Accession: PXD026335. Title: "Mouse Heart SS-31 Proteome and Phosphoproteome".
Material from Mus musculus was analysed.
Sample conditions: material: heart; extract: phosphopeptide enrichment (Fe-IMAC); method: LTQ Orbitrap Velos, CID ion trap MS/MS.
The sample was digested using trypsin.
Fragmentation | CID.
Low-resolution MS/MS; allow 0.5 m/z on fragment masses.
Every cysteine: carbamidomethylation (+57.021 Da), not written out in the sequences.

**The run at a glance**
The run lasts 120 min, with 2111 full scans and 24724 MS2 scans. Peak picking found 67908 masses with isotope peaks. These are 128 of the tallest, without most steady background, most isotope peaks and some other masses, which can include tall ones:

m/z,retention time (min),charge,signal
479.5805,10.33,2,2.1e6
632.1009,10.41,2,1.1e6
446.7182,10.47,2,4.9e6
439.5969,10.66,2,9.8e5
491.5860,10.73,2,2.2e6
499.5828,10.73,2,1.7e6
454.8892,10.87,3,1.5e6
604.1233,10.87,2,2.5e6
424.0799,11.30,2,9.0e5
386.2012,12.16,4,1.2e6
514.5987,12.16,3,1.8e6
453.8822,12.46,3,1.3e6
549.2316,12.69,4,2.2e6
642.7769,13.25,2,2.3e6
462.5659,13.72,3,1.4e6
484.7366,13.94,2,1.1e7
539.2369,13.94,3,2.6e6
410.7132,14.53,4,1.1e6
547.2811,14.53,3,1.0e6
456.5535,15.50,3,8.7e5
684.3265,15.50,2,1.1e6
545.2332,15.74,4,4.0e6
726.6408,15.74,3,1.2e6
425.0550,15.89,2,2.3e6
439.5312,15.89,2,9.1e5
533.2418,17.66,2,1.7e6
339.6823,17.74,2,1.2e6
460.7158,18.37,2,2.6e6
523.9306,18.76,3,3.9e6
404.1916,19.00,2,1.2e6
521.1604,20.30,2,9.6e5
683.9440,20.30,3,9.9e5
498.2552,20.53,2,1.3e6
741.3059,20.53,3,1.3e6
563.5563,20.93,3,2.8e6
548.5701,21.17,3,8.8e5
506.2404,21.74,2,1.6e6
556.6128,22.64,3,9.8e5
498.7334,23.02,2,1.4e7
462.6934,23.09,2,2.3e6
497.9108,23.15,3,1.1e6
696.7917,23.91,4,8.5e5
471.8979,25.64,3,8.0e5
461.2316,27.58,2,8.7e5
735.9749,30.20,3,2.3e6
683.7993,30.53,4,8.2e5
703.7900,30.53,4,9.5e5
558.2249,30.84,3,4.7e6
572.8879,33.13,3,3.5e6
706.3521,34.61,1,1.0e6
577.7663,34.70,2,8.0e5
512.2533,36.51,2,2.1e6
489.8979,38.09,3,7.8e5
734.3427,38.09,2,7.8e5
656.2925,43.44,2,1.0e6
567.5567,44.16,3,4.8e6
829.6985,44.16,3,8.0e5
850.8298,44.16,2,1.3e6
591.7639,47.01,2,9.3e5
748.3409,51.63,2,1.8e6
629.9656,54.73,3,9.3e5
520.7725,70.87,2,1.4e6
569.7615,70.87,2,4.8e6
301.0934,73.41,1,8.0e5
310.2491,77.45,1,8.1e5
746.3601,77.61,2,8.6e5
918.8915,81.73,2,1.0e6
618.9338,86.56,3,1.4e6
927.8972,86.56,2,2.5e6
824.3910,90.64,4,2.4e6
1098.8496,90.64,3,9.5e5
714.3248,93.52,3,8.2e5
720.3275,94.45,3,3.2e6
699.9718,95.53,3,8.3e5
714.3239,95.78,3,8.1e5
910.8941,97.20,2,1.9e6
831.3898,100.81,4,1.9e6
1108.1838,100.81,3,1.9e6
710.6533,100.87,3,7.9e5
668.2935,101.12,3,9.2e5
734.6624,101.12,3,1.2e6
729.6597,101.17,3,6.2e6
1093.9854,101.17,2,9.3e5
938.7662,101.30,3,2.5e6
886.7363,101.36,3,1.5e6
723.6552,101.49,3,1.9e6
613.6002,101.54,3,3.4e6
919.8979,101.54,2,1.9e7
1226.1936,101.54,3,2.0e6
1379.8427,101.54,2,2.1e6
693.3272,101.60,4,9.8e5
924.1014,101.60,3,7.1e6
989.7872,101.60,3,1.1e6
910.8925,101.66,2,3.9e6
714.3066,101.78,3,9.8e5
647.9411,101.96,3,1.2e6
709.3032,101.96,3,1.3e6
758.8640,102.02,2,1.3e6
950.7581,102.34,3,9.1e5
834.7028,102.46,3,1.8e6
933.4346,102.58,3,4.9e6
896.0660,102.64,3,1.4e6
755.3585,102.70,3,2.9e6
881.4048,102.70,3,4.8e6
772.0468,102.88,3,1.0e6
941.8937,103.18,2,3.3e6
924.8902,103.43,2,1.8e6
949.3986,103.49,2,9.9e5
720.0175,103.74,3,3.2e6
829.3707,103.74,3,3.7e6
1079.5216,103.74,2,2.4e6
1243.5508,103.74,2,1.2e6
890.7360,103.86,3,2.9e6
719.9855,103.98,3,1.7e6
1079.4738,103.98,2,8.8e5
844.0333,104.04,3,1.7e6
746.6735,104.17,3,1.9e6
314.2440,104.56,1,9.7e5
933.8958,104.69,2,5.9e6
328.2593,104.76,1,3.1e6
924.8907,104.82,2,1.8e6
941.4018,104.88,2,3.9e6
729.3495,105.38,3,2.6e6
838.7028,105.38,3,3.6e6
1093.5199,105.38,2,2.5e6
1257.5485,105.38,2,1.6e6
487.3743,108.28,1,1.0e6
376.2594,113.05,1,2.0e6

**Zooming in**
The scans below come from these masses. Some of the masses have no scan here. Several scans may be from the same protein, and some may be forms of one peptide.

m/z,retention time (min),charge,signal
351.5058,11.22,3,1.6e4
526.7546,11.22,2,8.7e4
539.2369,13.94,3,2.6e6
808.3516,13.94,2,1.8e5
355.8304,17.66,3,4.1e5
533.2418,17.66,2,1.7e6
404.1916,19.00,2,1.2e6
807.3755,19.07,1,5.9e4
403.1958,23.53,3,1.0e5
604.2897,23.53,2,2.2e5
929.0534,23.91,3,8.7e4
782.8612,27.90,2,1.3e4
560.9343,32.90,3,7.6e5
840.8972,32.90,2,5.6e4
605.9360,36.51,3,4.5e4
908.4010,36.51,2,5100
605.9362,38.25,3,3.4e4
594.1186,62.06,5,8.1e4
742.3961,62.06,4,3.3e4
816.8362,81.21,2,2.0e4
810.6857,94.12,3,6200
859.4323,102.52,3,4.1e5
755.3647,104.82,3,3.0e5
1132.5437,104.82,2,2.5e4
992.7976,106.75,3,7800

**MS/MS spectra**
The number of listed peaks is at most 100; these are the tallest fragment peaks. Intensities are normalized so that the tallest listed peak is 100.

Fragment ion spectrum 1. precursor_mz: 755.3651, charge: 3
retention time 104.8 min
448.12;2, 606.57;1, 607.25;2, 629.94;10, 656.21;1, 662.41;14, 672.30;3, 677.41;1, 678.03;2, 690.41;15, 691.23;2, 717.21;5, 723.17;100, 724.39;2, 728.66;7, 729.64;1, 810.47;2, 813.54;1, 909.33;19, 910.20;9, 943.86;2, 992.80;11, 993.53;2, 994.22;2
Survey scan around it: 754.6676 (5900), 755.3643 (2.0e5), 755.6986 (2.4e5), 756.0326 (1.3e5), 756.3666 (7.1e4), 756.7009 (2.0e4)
Ions assigned: 607.25 = y_10++ | 672.30 = y_11++ +E | 728.66 = y_12++ +I | 909.33 = y_15++ +PTY | 992.80 = y_16++ +S(ph) | 662.41 = y_16+++ | 717.21 = b_11-H2O++ | 723.17 = precursor-H3PO4+++
Candidate: S(ph)LS(ph)PTYIELMRPVSELIR (90%)

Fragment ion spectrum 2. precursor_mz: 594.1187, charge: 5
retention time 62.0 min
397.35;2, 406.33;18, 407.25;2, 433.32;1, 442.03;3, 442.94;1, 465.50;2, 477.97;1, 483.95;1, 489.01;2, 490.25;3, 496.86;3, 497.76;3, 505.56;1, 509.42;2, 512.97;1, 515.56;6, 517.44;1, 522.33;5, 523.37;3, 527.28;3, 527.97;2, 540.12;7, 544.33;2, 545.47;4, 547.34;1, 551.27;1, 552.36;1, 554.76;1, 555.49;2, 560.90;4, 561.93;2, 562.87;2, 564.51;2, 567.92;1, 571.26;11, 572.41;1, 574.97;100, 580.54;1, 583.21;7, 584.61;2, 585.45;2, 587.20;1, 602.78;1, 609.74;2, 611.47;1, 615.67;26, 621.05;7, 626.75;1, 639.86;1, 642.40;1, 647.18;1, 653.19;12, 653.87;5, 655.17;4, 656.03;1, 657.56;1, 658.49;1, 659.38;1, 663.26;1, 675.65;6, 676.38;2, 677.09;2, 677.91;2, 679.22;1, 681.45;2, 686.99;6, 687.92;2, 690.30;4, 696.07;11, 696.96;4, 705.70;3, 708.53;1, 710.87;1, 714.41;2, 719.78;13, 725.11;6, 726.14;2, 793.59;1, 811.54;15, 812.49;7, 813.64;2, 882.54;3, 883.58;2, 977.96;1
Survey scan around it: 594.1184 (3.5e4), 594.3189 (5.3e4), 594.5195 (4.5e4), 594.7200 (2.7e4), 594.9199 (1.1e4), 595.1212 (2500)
Ions assigned: 714.41 = y_6 | 811.54 = y_7 +P | 406.33 = y_7++ | 882.54 = y_8 +A | 725.11 = b_13++ | 615.67 = b_17+++ | 653.19 = b_18+++ +I | 719.78 = b_20+++ +QA | 696.07 = y_13++ or b_19+++ | 574.97 = precursor-H3PO4^5 | 812.49 = y_7 isotope | 883.58 = y_8 isotope
Candidate: RPAS(ph)EPHVVPQAVKPAVIQAPSETHIK (98%)

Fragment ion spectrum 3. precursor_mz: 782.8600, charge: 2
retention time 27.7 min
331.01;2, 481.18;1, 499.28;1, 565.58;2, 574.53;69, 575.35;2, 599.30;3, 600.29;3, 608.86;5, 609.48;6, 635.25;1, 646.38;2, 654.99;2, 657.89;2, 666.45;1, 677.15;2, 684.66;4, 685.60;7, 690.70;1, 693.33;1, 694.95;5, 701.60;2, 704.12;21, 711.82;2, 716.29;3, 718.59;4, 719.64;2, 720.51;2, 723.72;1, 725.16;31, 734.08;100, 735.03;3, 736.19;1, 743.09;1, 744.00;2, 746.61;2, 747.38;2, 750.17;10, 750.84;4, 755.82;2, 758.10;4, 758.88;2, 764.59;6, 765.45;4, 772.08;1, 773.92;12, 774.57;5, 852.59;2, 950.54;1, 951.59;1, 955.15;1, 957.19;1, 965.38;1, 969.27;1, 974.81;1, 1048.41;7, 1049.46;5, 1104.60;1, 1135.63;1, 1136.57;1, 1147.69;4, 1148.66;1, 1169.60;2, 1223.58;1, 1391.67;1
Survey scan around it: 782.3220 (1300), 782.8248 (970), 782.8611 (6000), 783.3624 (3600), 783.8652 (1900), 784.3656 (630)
Ions assigned: 1147.69 = y_10 | 574.53 = y_10++ | 657.89 = y_11++ +S(ph) | 608.86 = y_11-H3PO4++ | 1048.41 = b_10-H3PO4 | 734.08 = precursor-H3PO4++ | 773.92 = precursor-H2O++ | 1049.46 = b_10-H3PO4 isotope | 1148.66 = y_10 isotope
Candidate: YSS(ph)PPAHVKVEDR (55%)

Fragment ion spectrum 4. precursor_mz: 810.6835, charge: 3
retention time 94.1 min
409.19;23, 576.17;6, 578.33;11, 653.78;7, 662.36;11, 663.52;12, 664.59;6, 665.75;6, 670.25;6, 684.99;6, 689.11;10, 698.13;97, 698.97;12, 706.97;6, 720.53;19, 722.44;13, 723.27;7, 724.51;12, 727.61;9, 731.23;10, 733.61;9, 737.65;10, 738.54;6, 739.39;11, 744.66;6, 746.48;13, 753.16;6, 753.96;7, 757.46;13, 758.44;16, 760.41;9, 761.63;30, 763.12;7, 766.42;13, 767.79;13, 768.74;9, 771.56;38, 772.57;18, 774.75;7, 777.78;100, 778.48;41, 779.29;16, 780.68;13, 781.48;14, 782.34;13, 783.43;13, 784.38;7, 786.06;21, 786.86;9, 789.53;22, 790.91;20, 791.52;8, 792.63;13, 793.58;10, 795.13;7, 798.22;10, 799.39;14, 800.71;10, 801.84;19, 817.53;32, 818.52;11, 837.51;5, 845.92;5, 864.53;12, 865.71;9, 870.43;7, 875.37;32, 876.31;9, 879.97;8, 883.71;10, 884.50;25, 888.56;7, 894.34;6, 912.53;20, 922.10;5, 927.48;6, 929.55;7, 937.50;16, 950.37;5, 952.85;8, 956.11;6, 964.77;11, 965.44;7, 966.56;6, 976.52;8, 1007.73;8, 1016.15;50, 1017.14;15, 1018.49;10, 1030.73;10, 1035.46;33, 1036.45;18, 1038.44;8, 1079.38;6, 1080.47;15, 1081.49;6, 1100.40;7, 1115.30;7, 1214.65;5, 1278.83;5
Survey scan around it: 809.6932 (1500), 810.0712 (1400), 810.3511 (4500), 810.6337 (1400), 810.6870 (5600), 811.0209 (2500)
Ions assigned: 720.53 = y_6 | 817.53 = y_7 +P | 698.13 = y_12++ | 771.56 = y_13++ +F | 1016.15 = y_17++ | 1115.30 = y_19++ +PT | 663.52 = b_6 | 760.41 = b_7 +P | 888.56 = b_8 +Q | 1035.46 = b_9 +F | 733.61 = b_13++ | 662.36 = b_7-H3PO4 | 870.43 = b_8-H2O | 937.50 = b_9-H3PO4 | 1018.49 = b_9-NH3 | 777.78 = precursor-H3PO4+++ | 664.59 = b_6 isotope | 818.52 = y_7 isotope | 1036.45 = b_9 isotope
Candidate: AEPTPS(ph)PQFPFADM(ox)PPPDTYK at M+1 (45%); alternatively AEPT(ph)PSPQFPFADM(ox)PPPDTYK at M+1 (30%); alternatively AEPT(ph)PSPQ(deam)FPFADM(ox)PPPDTYK (5%)

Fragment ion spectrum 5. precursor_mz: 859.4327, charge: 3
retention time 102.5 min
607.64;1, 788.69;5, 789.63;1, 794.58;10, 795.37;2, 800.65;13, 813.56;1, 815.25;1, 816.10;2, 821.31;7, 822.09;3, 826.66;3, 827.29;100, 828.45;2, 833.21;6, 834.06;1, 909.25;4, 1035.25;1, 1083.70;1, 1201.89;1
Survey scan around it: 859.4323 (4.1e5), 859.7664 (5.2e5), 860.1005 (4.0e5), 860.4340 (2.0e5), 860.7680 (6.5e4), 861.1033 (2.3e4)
Ions assigned: 909.25 = y_15++ | 833.21 = b_13-H3PO4++
Candidate: RRS(ph)LS(ph)PTYIELMRPVSELIR (45%); alternatively RRSLS(ph)PT(ph)YIELMRPVSELIR (5%)

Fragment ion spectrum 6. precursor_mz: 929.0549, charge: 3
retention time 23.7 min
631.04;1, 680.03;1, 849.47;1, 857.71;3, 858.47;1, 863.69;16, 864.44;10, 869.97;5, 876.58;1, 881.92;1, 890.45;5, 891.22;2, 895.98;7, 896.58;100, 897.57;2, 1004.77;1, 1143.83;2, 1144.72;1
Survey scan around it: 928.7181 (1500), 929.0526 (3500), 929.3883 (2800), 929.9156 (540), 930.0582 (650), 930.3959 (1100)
Ions assigned: 1143.83 = b_19-H3PO4++
Candidate: SHPRPAEEYEDDAERRS(ph)PT(ph)PER at M+1 (45%); alternatively S(ph)HPRPAEEYEDDAERRS(ph)PTPER at M+1 (5%)

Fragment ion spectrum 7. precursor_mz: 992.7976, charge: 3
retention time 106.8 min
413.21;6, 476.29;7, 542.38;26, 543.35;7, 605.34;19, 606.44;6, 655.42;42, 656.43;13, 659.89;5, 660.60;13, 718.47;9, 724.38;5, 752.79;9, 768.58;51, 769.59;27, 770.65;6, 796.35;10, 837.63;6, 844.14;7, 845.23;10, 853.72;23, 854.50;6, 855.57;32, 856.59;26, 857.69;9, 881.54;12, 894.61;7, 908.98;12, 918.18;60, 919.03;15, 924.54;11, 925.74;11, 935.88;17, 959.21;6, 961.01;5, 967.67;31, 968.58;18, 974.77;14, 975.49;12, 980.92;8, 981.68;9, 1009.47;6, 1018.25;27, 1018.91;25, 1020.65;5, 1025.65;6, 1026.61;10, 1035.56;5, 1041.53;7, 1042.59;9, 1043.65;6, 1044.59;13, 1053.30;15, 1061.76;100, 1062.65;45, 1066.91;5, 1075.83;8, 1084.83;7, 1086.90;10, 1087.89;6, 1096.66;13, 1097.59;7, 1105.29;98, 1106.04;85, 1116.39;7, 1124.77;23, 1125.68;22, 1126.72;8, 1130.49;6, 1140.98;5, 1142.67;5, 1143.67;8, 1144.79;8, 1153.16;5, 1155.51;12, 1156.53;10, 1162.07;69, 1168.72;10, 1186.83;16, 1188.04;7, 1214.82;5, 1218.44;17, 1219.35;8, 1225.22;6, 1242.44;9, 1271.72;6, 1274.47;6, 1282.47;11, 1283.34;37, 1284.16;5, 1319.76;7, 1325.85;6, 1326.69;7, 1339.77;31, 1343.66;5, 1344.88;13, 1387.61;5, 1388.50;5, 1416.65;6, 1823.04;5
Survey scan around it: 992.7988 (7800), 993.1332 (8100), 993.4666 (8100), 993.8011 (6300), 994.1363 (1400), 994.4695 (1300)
Ions assigned: 476.29 = y_5 | 605.34 = y_6 +E | 718.47 = y_7 +I | 881.54 = y_8 +Y | 1041.53 = y_9 +C | 1155.51 = y_10 +N | 659.89 = y_11++ +Y | 752.79 = y_13++ +GQ | 853.72 = y_15++ +DS | 918.18 = y_16++ +E | 967.67 = y_17++ +V | 1018.25 = y_18++ +T | 1061.76 = y_19++ +S | 1105.29 = y_20++ +S | 1218.44 = y_22++ +IL | 1282.47 = y_23++ +E | 413.21 = b_4 | 542.38 = b_5 +E | 655.42 = b_6 +I | 768.58 = b_7 +L | 855.57 = b_8 +S | 1043.65 = b_10 +ST | 1142.67 = b_11 +V | 1271.72 = b_12 +E | 1186.83 = b_21++ | 1343.66 = b_24++ +ENA | 908.98 = y_16-H2O++ | 837.63 = b_8-H2O | 924.54 = b_9-H2O | 1025.65 = b_10-H2O | 1124.77 = b_11-H2O | 543.35 = b_5 isotope | 606.44 = y_6 isotope | 656.43 = b_6 isotope | 769.59 = b_7 isotope | 1156.53 = y_10 isotope
Candidate: (fo)-SAILEILSSTVEDSGQYNCYIENASGK (85%)

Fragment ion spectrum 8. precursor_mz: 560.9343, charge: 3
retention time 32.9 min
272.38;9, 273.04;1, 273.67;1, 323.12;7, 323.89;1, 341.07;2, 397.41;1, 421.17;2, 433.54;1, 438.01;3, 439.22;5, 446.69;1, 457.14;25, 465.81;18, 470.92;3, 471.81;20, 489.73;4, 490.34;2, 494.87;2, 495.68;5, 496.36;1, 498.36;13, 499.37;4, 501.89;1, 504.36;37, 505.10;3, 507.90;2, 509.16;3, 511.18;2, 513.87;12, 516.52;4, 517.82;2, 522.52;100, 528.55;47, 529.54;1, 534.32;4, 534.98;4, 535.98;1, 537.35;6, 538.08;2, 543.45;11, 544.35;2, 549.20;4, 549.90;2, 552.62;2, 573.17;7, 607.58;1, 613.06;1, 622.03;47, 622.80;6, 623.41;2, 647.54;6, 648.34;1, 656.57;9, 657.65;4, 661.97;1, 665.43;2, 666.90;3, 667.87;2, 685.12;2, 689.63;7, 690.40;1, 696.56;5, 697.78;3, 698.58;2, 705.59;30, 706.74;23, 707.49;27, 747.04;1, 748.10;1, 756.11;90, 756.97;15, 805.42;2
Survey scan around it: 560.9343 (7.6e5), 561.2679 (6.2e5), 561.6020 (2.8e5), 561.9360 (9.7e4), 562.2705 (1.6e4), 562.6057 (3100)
Ions assigned: 498.36 = y_4 | 665.43 = y_5 +S(ph) | 622.03 = y_10++ | 756.11 = y_12++ +TS(ph) | 504.36 = y_12+++ | 439.22 = b_4 | 509.16 = b_9++ | 543.45 = b_10-H3PO4++ | 272.38 = y_2 or b_3 | 656.57 = b_12-H3PO4++ or y_11-H3PO4++ | 705.59 = y_11++ or b_12++ | 528.55 = precursor-H3PO4+++ | 499.37 = y_4 isotope
Candidate: AVTS(ph)PPRVKS(ph)PEPR (95%)

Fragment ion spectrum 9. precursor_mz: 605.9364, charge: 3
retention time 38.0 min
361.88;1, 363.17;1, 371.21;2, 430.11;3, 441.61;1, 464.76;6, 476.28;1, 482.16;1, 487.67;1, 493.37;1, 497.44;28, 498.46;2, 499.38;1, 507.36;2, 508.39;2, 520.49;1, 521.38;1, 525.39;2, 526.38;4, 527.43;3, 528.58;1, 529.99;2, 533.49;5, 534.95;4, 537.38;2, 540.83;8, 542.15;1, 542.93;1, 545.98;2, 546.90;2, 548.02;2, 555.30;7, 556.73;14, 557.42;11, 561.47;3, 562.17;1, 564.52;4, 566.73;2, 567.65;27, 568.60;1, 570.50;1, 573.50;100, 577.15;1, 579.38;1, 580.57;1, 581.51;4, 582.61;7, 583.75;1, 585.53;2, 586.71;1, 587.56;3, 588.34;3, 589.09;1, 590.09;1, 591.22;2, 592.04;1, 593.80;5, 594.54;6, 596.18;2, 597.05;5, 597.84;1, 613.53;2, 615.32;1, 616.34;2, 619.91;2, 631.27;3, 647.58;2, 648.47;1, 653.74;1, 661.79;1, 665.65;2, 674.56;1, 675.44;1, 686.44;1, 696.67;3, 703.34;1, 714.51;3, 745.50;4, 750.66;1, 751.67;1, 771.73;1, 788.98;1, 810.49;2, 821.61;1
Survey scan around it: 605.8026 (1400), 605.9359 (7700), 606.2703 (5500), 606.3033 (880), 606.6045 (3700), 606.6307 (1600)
Ions assigned: 555.30 = y_5 | 508.39 = y_8++ +RHS(ph) | 613.53 = y_10++ +PI | 745.50 = y_12++ +PS(ph) | 497.44 = y_12+++ | 573.50 = precursor-H3PO4+++
Candidate: (pyro)-QQSPS(ph)PIRHS(ph)PSPVR (80%); alternatively (pyro)-QQS(ph)PSPIRHS(ph)PSPVR (15%)

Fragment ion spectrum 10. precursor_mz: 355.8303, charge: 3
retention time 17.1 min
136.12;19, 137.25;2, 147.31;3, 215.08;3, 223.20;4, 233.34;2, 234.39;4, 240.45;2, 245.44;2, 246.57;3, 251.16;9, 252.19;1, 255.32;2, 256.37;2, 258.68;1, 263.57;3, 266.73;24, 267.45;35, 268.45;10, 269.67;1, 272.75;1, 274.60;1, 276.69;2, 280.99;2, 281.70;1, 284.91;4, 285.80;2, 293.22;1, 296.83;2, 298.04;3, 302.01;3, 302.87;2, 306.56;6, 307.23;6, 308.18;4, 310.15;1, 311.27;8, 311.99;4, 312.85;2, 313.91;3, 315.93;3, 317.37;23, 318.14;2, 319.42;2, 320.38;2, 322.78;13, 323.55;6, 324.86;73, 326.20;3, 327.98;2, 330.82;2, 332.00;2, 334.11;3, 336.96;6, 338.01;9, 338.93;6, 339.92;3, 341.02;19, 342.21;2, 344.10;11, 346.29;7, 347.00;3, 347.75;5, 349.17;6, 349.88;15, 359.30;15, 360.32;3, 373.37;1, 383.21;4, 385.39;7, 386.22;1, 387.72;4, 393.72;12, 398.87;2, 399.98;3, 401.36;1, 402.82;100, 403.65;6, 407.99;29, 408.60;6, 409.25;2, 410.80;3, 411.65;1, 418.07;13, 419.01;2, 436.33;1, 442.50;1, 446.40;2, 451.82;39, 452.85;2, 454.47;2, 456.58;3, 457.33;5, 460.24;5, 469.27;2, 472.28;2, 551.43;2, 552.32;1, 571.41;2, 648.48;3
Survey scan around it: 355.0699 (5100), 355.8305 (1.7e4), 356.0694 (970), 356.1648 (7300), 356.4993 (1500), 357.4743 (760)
Ions assigned: 383.21 = y_3 +HVK | 648.48 = y_6 +PPA | 324.86 = y_6++ | 451.82 = y_8++ +SS(ph) | 251.16 = b_2 +YS | 418.07 = b_3 +S(ph) | 359.30 = y_7-H3PO4++ | 402.82 = y_8-H3PO4++ | 349.88 = precursor-H2O+++ | 136.12 = Imm-Y | 419.01 = b_3 isotope
Candidate: YSS(ph)PPAHVK (99%)

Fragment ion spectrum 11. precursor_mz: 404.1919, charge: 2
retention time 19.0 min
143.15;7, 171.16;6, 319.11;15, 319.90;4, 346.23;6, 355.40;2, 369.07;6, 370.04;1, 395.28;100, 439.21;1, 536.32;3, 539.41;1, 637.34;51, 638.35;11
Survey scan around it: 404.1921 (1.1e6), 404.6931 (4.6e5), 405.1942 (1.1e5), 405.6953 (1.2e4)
Ions assigned: 637.34 = y_5 | 319.11 = y_5++ | 171.16 = b_2 +AV | 439.21 = b_4 +TS(ph) | 539.41 = y_5-H3PO4 | 143.15 = a_2 | 395.28 = precursor-H2O++
Candidate: AVTS(ph)PPR (85%); alternatively AVT(ph)SPPR (10%)

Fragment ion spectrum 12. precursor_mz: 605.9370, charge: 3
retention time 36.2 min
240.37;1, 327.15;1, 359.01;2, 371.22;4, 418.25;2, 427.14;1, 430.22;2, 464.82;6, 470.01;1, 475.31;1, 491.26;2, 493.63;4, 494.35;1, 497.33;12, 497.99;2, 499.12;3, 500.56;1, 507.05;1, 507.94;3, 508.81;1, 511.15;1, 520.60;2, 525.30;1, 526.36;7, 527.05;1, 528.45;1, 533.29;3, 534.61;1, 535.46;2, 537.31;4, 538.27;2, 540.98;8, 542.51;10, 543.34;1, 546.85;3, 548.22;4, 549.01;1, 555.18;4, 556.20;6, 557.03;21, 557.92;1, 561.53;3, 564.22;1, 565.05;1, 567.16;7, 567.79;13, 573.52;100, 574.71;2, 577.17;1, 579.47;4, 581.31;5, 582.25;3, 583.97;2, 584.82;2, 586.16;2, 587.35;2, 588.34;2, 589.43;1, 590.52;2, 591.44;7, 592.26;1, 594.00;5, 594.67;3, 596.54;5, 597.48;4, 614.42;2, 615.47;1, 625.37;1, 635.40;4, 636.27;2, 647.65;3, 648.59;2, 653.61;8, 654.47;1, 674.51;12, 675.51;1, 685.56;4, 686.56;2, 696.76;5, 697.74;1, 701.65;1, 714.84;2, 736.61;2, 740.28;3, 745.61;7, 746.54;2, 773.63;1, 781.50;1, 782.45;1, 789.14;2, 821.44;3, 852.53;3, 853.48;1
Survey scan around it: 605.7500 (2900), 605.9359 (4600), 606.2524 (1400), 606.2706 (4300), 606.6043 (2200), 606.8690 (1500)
Ions assigned: 371.22 = y_3 +PVR | 635.40 = y_5 +PS(ph) | 497.33 = y_12+++ | 507.94 = b_9++ | 821.44 = b_14++ | 537.31 = y_5-H3PO4 | 542.51 = b_10-H3PO4++ | 674.51 = b_12-H3PO4++ | 573.52 = precursor-H3PO4+++ | 636.27 = y_5 isotope
Candidate: (pyro)-QQSPSPIRHS(ph)PS(ph)PVR (90%)

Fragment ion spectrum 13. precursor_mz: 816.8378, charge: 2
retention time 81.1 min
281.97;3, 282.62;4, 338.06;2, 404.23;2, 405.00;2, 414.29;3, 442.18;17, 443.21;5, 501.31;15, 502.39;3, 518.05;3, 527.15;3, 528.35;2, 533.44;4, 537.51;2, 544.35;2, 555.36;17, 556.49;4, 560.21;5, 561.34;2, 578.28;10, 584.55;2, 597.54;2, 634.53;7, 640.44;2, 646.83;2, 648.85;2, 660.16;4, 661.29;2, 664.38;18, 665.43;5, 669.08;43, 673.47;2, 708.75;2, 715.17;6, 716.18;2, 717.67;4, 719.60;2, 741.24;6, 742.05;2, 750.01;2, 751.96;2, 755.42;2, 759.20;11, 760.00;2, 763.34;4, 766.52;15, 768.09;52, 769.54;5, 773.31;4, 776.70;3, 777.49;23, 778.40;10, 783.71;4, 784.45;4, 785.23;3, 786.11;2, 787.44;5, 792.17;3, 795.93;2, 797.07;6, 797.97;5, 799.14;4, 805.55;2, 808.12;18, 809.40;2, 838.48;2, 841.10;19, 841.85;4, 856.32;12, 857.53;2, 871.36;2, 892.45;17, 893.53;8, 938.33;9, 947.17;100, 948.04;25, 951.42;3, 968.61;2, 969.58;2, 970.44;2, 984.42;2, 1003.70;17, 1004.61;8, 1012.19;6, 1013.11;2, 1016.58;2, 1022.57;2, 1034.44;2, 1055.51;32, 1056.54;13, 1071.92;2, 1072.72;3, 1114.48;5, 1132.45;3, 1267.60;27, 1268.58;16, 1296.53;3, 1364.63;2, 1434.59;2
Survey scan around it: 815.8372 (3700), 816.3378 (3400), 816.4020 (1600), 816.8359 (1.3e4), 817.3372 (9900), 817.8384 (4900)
Ions assigned: 501.31 = y_3 +YYR | 664.38 = y_4 +Y | 777.49 = y_5 +L | 892.45 = y_6 +D | 1055.51 = y_7 +Y | 1267.60 = y_9 +PD | 634.53 = y_9++ | 766.52 = y_11++ +PS(ph) | 578.28 = b_5 | 741.24 = b_6 +Y | 856.32 = b_7 +D | 1132.45 = b_9 +LY | 669.08 = y_10-H3PO4++ | 560.21 = b_5-H2O | 871.36 = b_8-H3PO4 | 951.42 = b_8-H2O | 1034.44 = b_9-H3PO4 | 1114.48 = b_9-H2O | 338.06 = a_3 | 768.09 = precursor-H3PO4++ | 808.12 = precursor-H2O++ | 502.39 = y_3 isotope | 561.34 = b_5-H2O isotope | 665.43 = y_4 isotope | 742.05 = b_6 isotope | 778.40 = y_5 isotope | 893.53 = y_6 isotope | 1056.54 = y_7 isotope | 1268.58 = y_9 isotope
Candidate: TPS(ph)PDYDLYYYR (99%)

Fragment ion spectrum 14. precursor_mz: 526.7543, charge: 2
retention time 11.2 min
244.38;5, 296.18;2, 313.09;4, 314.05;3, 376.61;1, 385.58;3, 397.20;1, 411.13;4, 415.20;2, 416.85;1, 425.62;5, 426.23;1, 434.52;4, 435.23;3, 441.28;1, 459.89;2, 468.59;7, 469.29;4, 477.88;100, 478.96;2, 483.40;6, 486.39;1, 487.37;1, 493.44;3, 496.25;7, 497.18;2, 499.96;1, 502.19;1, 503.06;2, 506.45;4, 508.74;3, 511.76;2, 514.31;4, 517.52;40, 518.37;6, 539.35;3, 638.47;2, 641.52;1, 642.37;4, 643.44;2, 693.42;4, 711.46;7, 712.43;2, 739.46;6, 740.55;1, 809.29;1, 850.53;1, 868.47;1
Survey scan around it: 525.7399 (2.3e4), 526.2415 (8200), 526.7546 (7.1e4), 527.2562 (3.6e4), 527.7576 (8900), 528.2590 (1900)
Ions assigned: 411.13 = y_3 +S(ph)PK | 539.35 = y_4 +K | 638.47 = y_5 +V | 739.46 = y_6 +T | 483.40 = y_8++ +PE | 514.31 = b_5 | 642.37 = b_6 +K | 641.52 = y_6-H3PO4 | 496.25 = b_5-H2O | 711.46 = b_7-H3PO4 | 477.88 = precursor-H3PO4++ | 517.52 = precursor-H2O++ | 497.18 = b_5-H2O isotope | 643.44 = b_6 isotope | 712.43 = b_7-H3PO4 isotope | 740.55 = y_6 isotope
Candidate: SPETVKS(ph)PK (99%)

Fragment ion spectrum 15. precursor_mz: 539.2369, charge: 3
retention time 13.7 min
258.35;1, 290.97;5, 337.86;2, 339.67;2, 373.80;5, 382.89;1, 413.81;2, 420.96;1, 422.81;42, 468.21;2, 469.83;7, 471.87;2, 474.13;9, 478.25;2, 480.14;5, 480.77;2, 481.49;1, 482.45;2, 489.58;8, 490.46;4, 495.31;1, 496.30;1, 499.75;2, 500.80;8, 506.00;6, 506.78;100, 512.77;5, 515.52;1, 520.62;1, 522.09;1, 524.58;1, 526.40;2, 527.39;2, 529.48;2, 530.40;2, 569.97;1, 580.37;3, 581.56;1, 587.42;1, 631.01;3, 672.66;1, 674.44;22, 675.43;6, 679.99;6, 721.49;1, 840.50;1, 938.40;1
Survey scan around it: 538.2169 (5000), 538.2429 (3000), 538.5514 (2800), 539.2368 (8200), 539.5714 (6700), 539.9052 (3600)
Ions assigned: 478.25 = y_4 | 674.44 = y_6 +PV | 337.86 = y_6++ | 469.83 = y_8++ +PS(ph) | 679.99 = y_11++ +PRS(ph) | 580.37 = b_5-H3PO4 | 290.97 = b_5-H3PO4++ | 422.81 = b_7-H3PO4++ | 506.78 = precursor-H3PO4+++ | 581.56 = b_5-H3PO4 isotope | 675.43 = y_6 isotope
Candidate: TRPRS(ph)PS(ph)PVSSER (95%)

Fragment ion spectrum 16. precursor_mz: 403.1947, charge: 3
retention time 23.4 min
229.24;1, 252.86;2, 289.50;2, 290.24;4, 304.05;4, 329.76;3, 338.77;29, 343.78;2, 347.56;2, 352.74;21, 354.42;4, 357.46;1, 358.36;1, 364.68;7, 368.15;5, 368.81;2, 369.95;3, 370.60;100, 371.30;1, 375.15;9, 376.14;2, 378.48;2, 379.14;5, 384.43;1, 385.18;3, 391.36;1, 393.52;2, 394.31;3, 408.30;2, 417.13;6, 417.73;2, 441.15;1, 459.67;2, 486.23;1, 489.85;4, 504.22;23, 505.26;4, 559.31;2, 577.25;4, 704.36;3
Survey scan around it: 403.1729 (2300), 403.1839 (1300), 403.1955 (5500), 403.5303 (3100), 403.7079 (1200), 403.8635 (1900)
Ions assigned: 375.15 = y_3 +AER | 504.22 = y_4 +E | 489.85 = y_8++ | 704.36 = b_6 | 352.74 = b_6++ | 417.13 = b_7++ +E | 368.15 = b_7-H3PO4++ | 370.60 = precursor-H3PO4+++ | 376.14 = y_3 isotope | 505.26 = y_4 isotope
Candidate: KTPS(ph)PIEAER (90%)

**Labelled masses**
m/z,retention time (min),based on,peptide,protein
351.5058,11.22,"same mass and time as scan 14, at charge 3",SPETVKS(ph)PK,Ttn
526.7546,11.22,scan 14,SPETVKS(ph)PK,Ttn
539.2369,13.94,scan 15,TRPRS(ph)PS(ph)PVSSER,Ttn
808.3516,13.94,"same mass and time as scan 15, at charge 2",TRPRS(ph)PS(ph)PVSSER,Ttn
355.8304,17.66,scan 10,YSS(ph)PPAHVK,Ttn
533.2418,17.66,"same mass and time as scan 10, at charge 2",YSS(ph)PPAHVK,Ttn
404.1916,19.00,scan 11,AVTS(ph)PPR (site uncertain),Ttn
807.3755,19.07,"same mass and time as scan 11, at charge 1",AVTS(ph)PPR (site uncertain),Ttn
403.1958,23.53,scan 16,KTPS(ph)PIEAER,Ttn
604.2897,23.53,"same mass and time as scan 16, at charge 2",KTPS(ph)PIEAER,Ttn
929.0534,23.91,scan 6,SHPRPAEEYEDDAERRS(ph)PT(ph)PER at M+1 (only a guess),"Ttn, if the peptide is right"
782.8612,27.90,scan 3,YSS(ph)PPAHVKVEDR (uncertain),"Ttn, if the peptide is right"
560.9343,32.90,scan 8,AVTS(ph)PPRVKS(ph)PEPR,Ttn
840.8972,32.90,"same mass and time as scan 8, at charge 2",AVTS(ph)PPRVKS(ph)PEPR,Ttn
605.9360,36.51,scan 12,(pyro)-QQSPSPIRHS(ph)PS(ph)PVR,Ttn
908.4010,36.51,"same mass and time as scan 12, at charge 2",(pyro)-QQSPSPIRHS(ph)PS(ph)PVR,Ttn
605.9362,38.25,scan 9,(pyro)-QQSPS(ph)PIRHS(ph)PSPVR (site uncertain),Ttn
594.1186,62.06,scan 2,RPAS(ph)EPHVVPQAVKPAVIQAPSETHIK,Ttn
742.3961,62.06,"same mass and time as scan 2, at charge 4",RPAS(ph)EPHVVPQAVKPAVIQAPSETHIK,Ttn
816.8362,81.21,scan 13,TPS(ph)PDYDLYYYR,Ttn
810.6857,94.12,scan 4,AEPTPS(ph)PQFPFADM(ox)PPPDTYK at M+1 (modification uncertain),Ttn
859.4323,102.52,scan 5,RRS(ph)LS(ph)PTYIELMRPVSELIR (only a guess),"Ttn, if the peptide is right"
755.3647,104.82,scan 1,S(ph)LS(ph)PTYIELMRPVSELIR,Ttn
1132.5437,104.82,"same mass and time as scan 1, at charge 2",S(ph)LS(ph)PTYIELMRPVSELIR,Ttn
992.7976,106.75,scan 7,(fo)-SAILEILSSTVEDSGQYNCYIENASGK,Ttn

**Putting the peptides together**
- Scans 1, 2, 4, 7, 8, 9, 10, 11, 12, 13, 14, 15 and 16: 12 peptides of Titin (Ttn, A2ASS6). These scans cover residues 279-293, 753-779, 874-894, 8810-8836, 12868-12877, 33859-33870, 33931-33939, 34063-34080, 34103-34115, 34448-34461 and 34464-34472 of its 35213 residues. Scans 3, 5 and 6 may belong here too.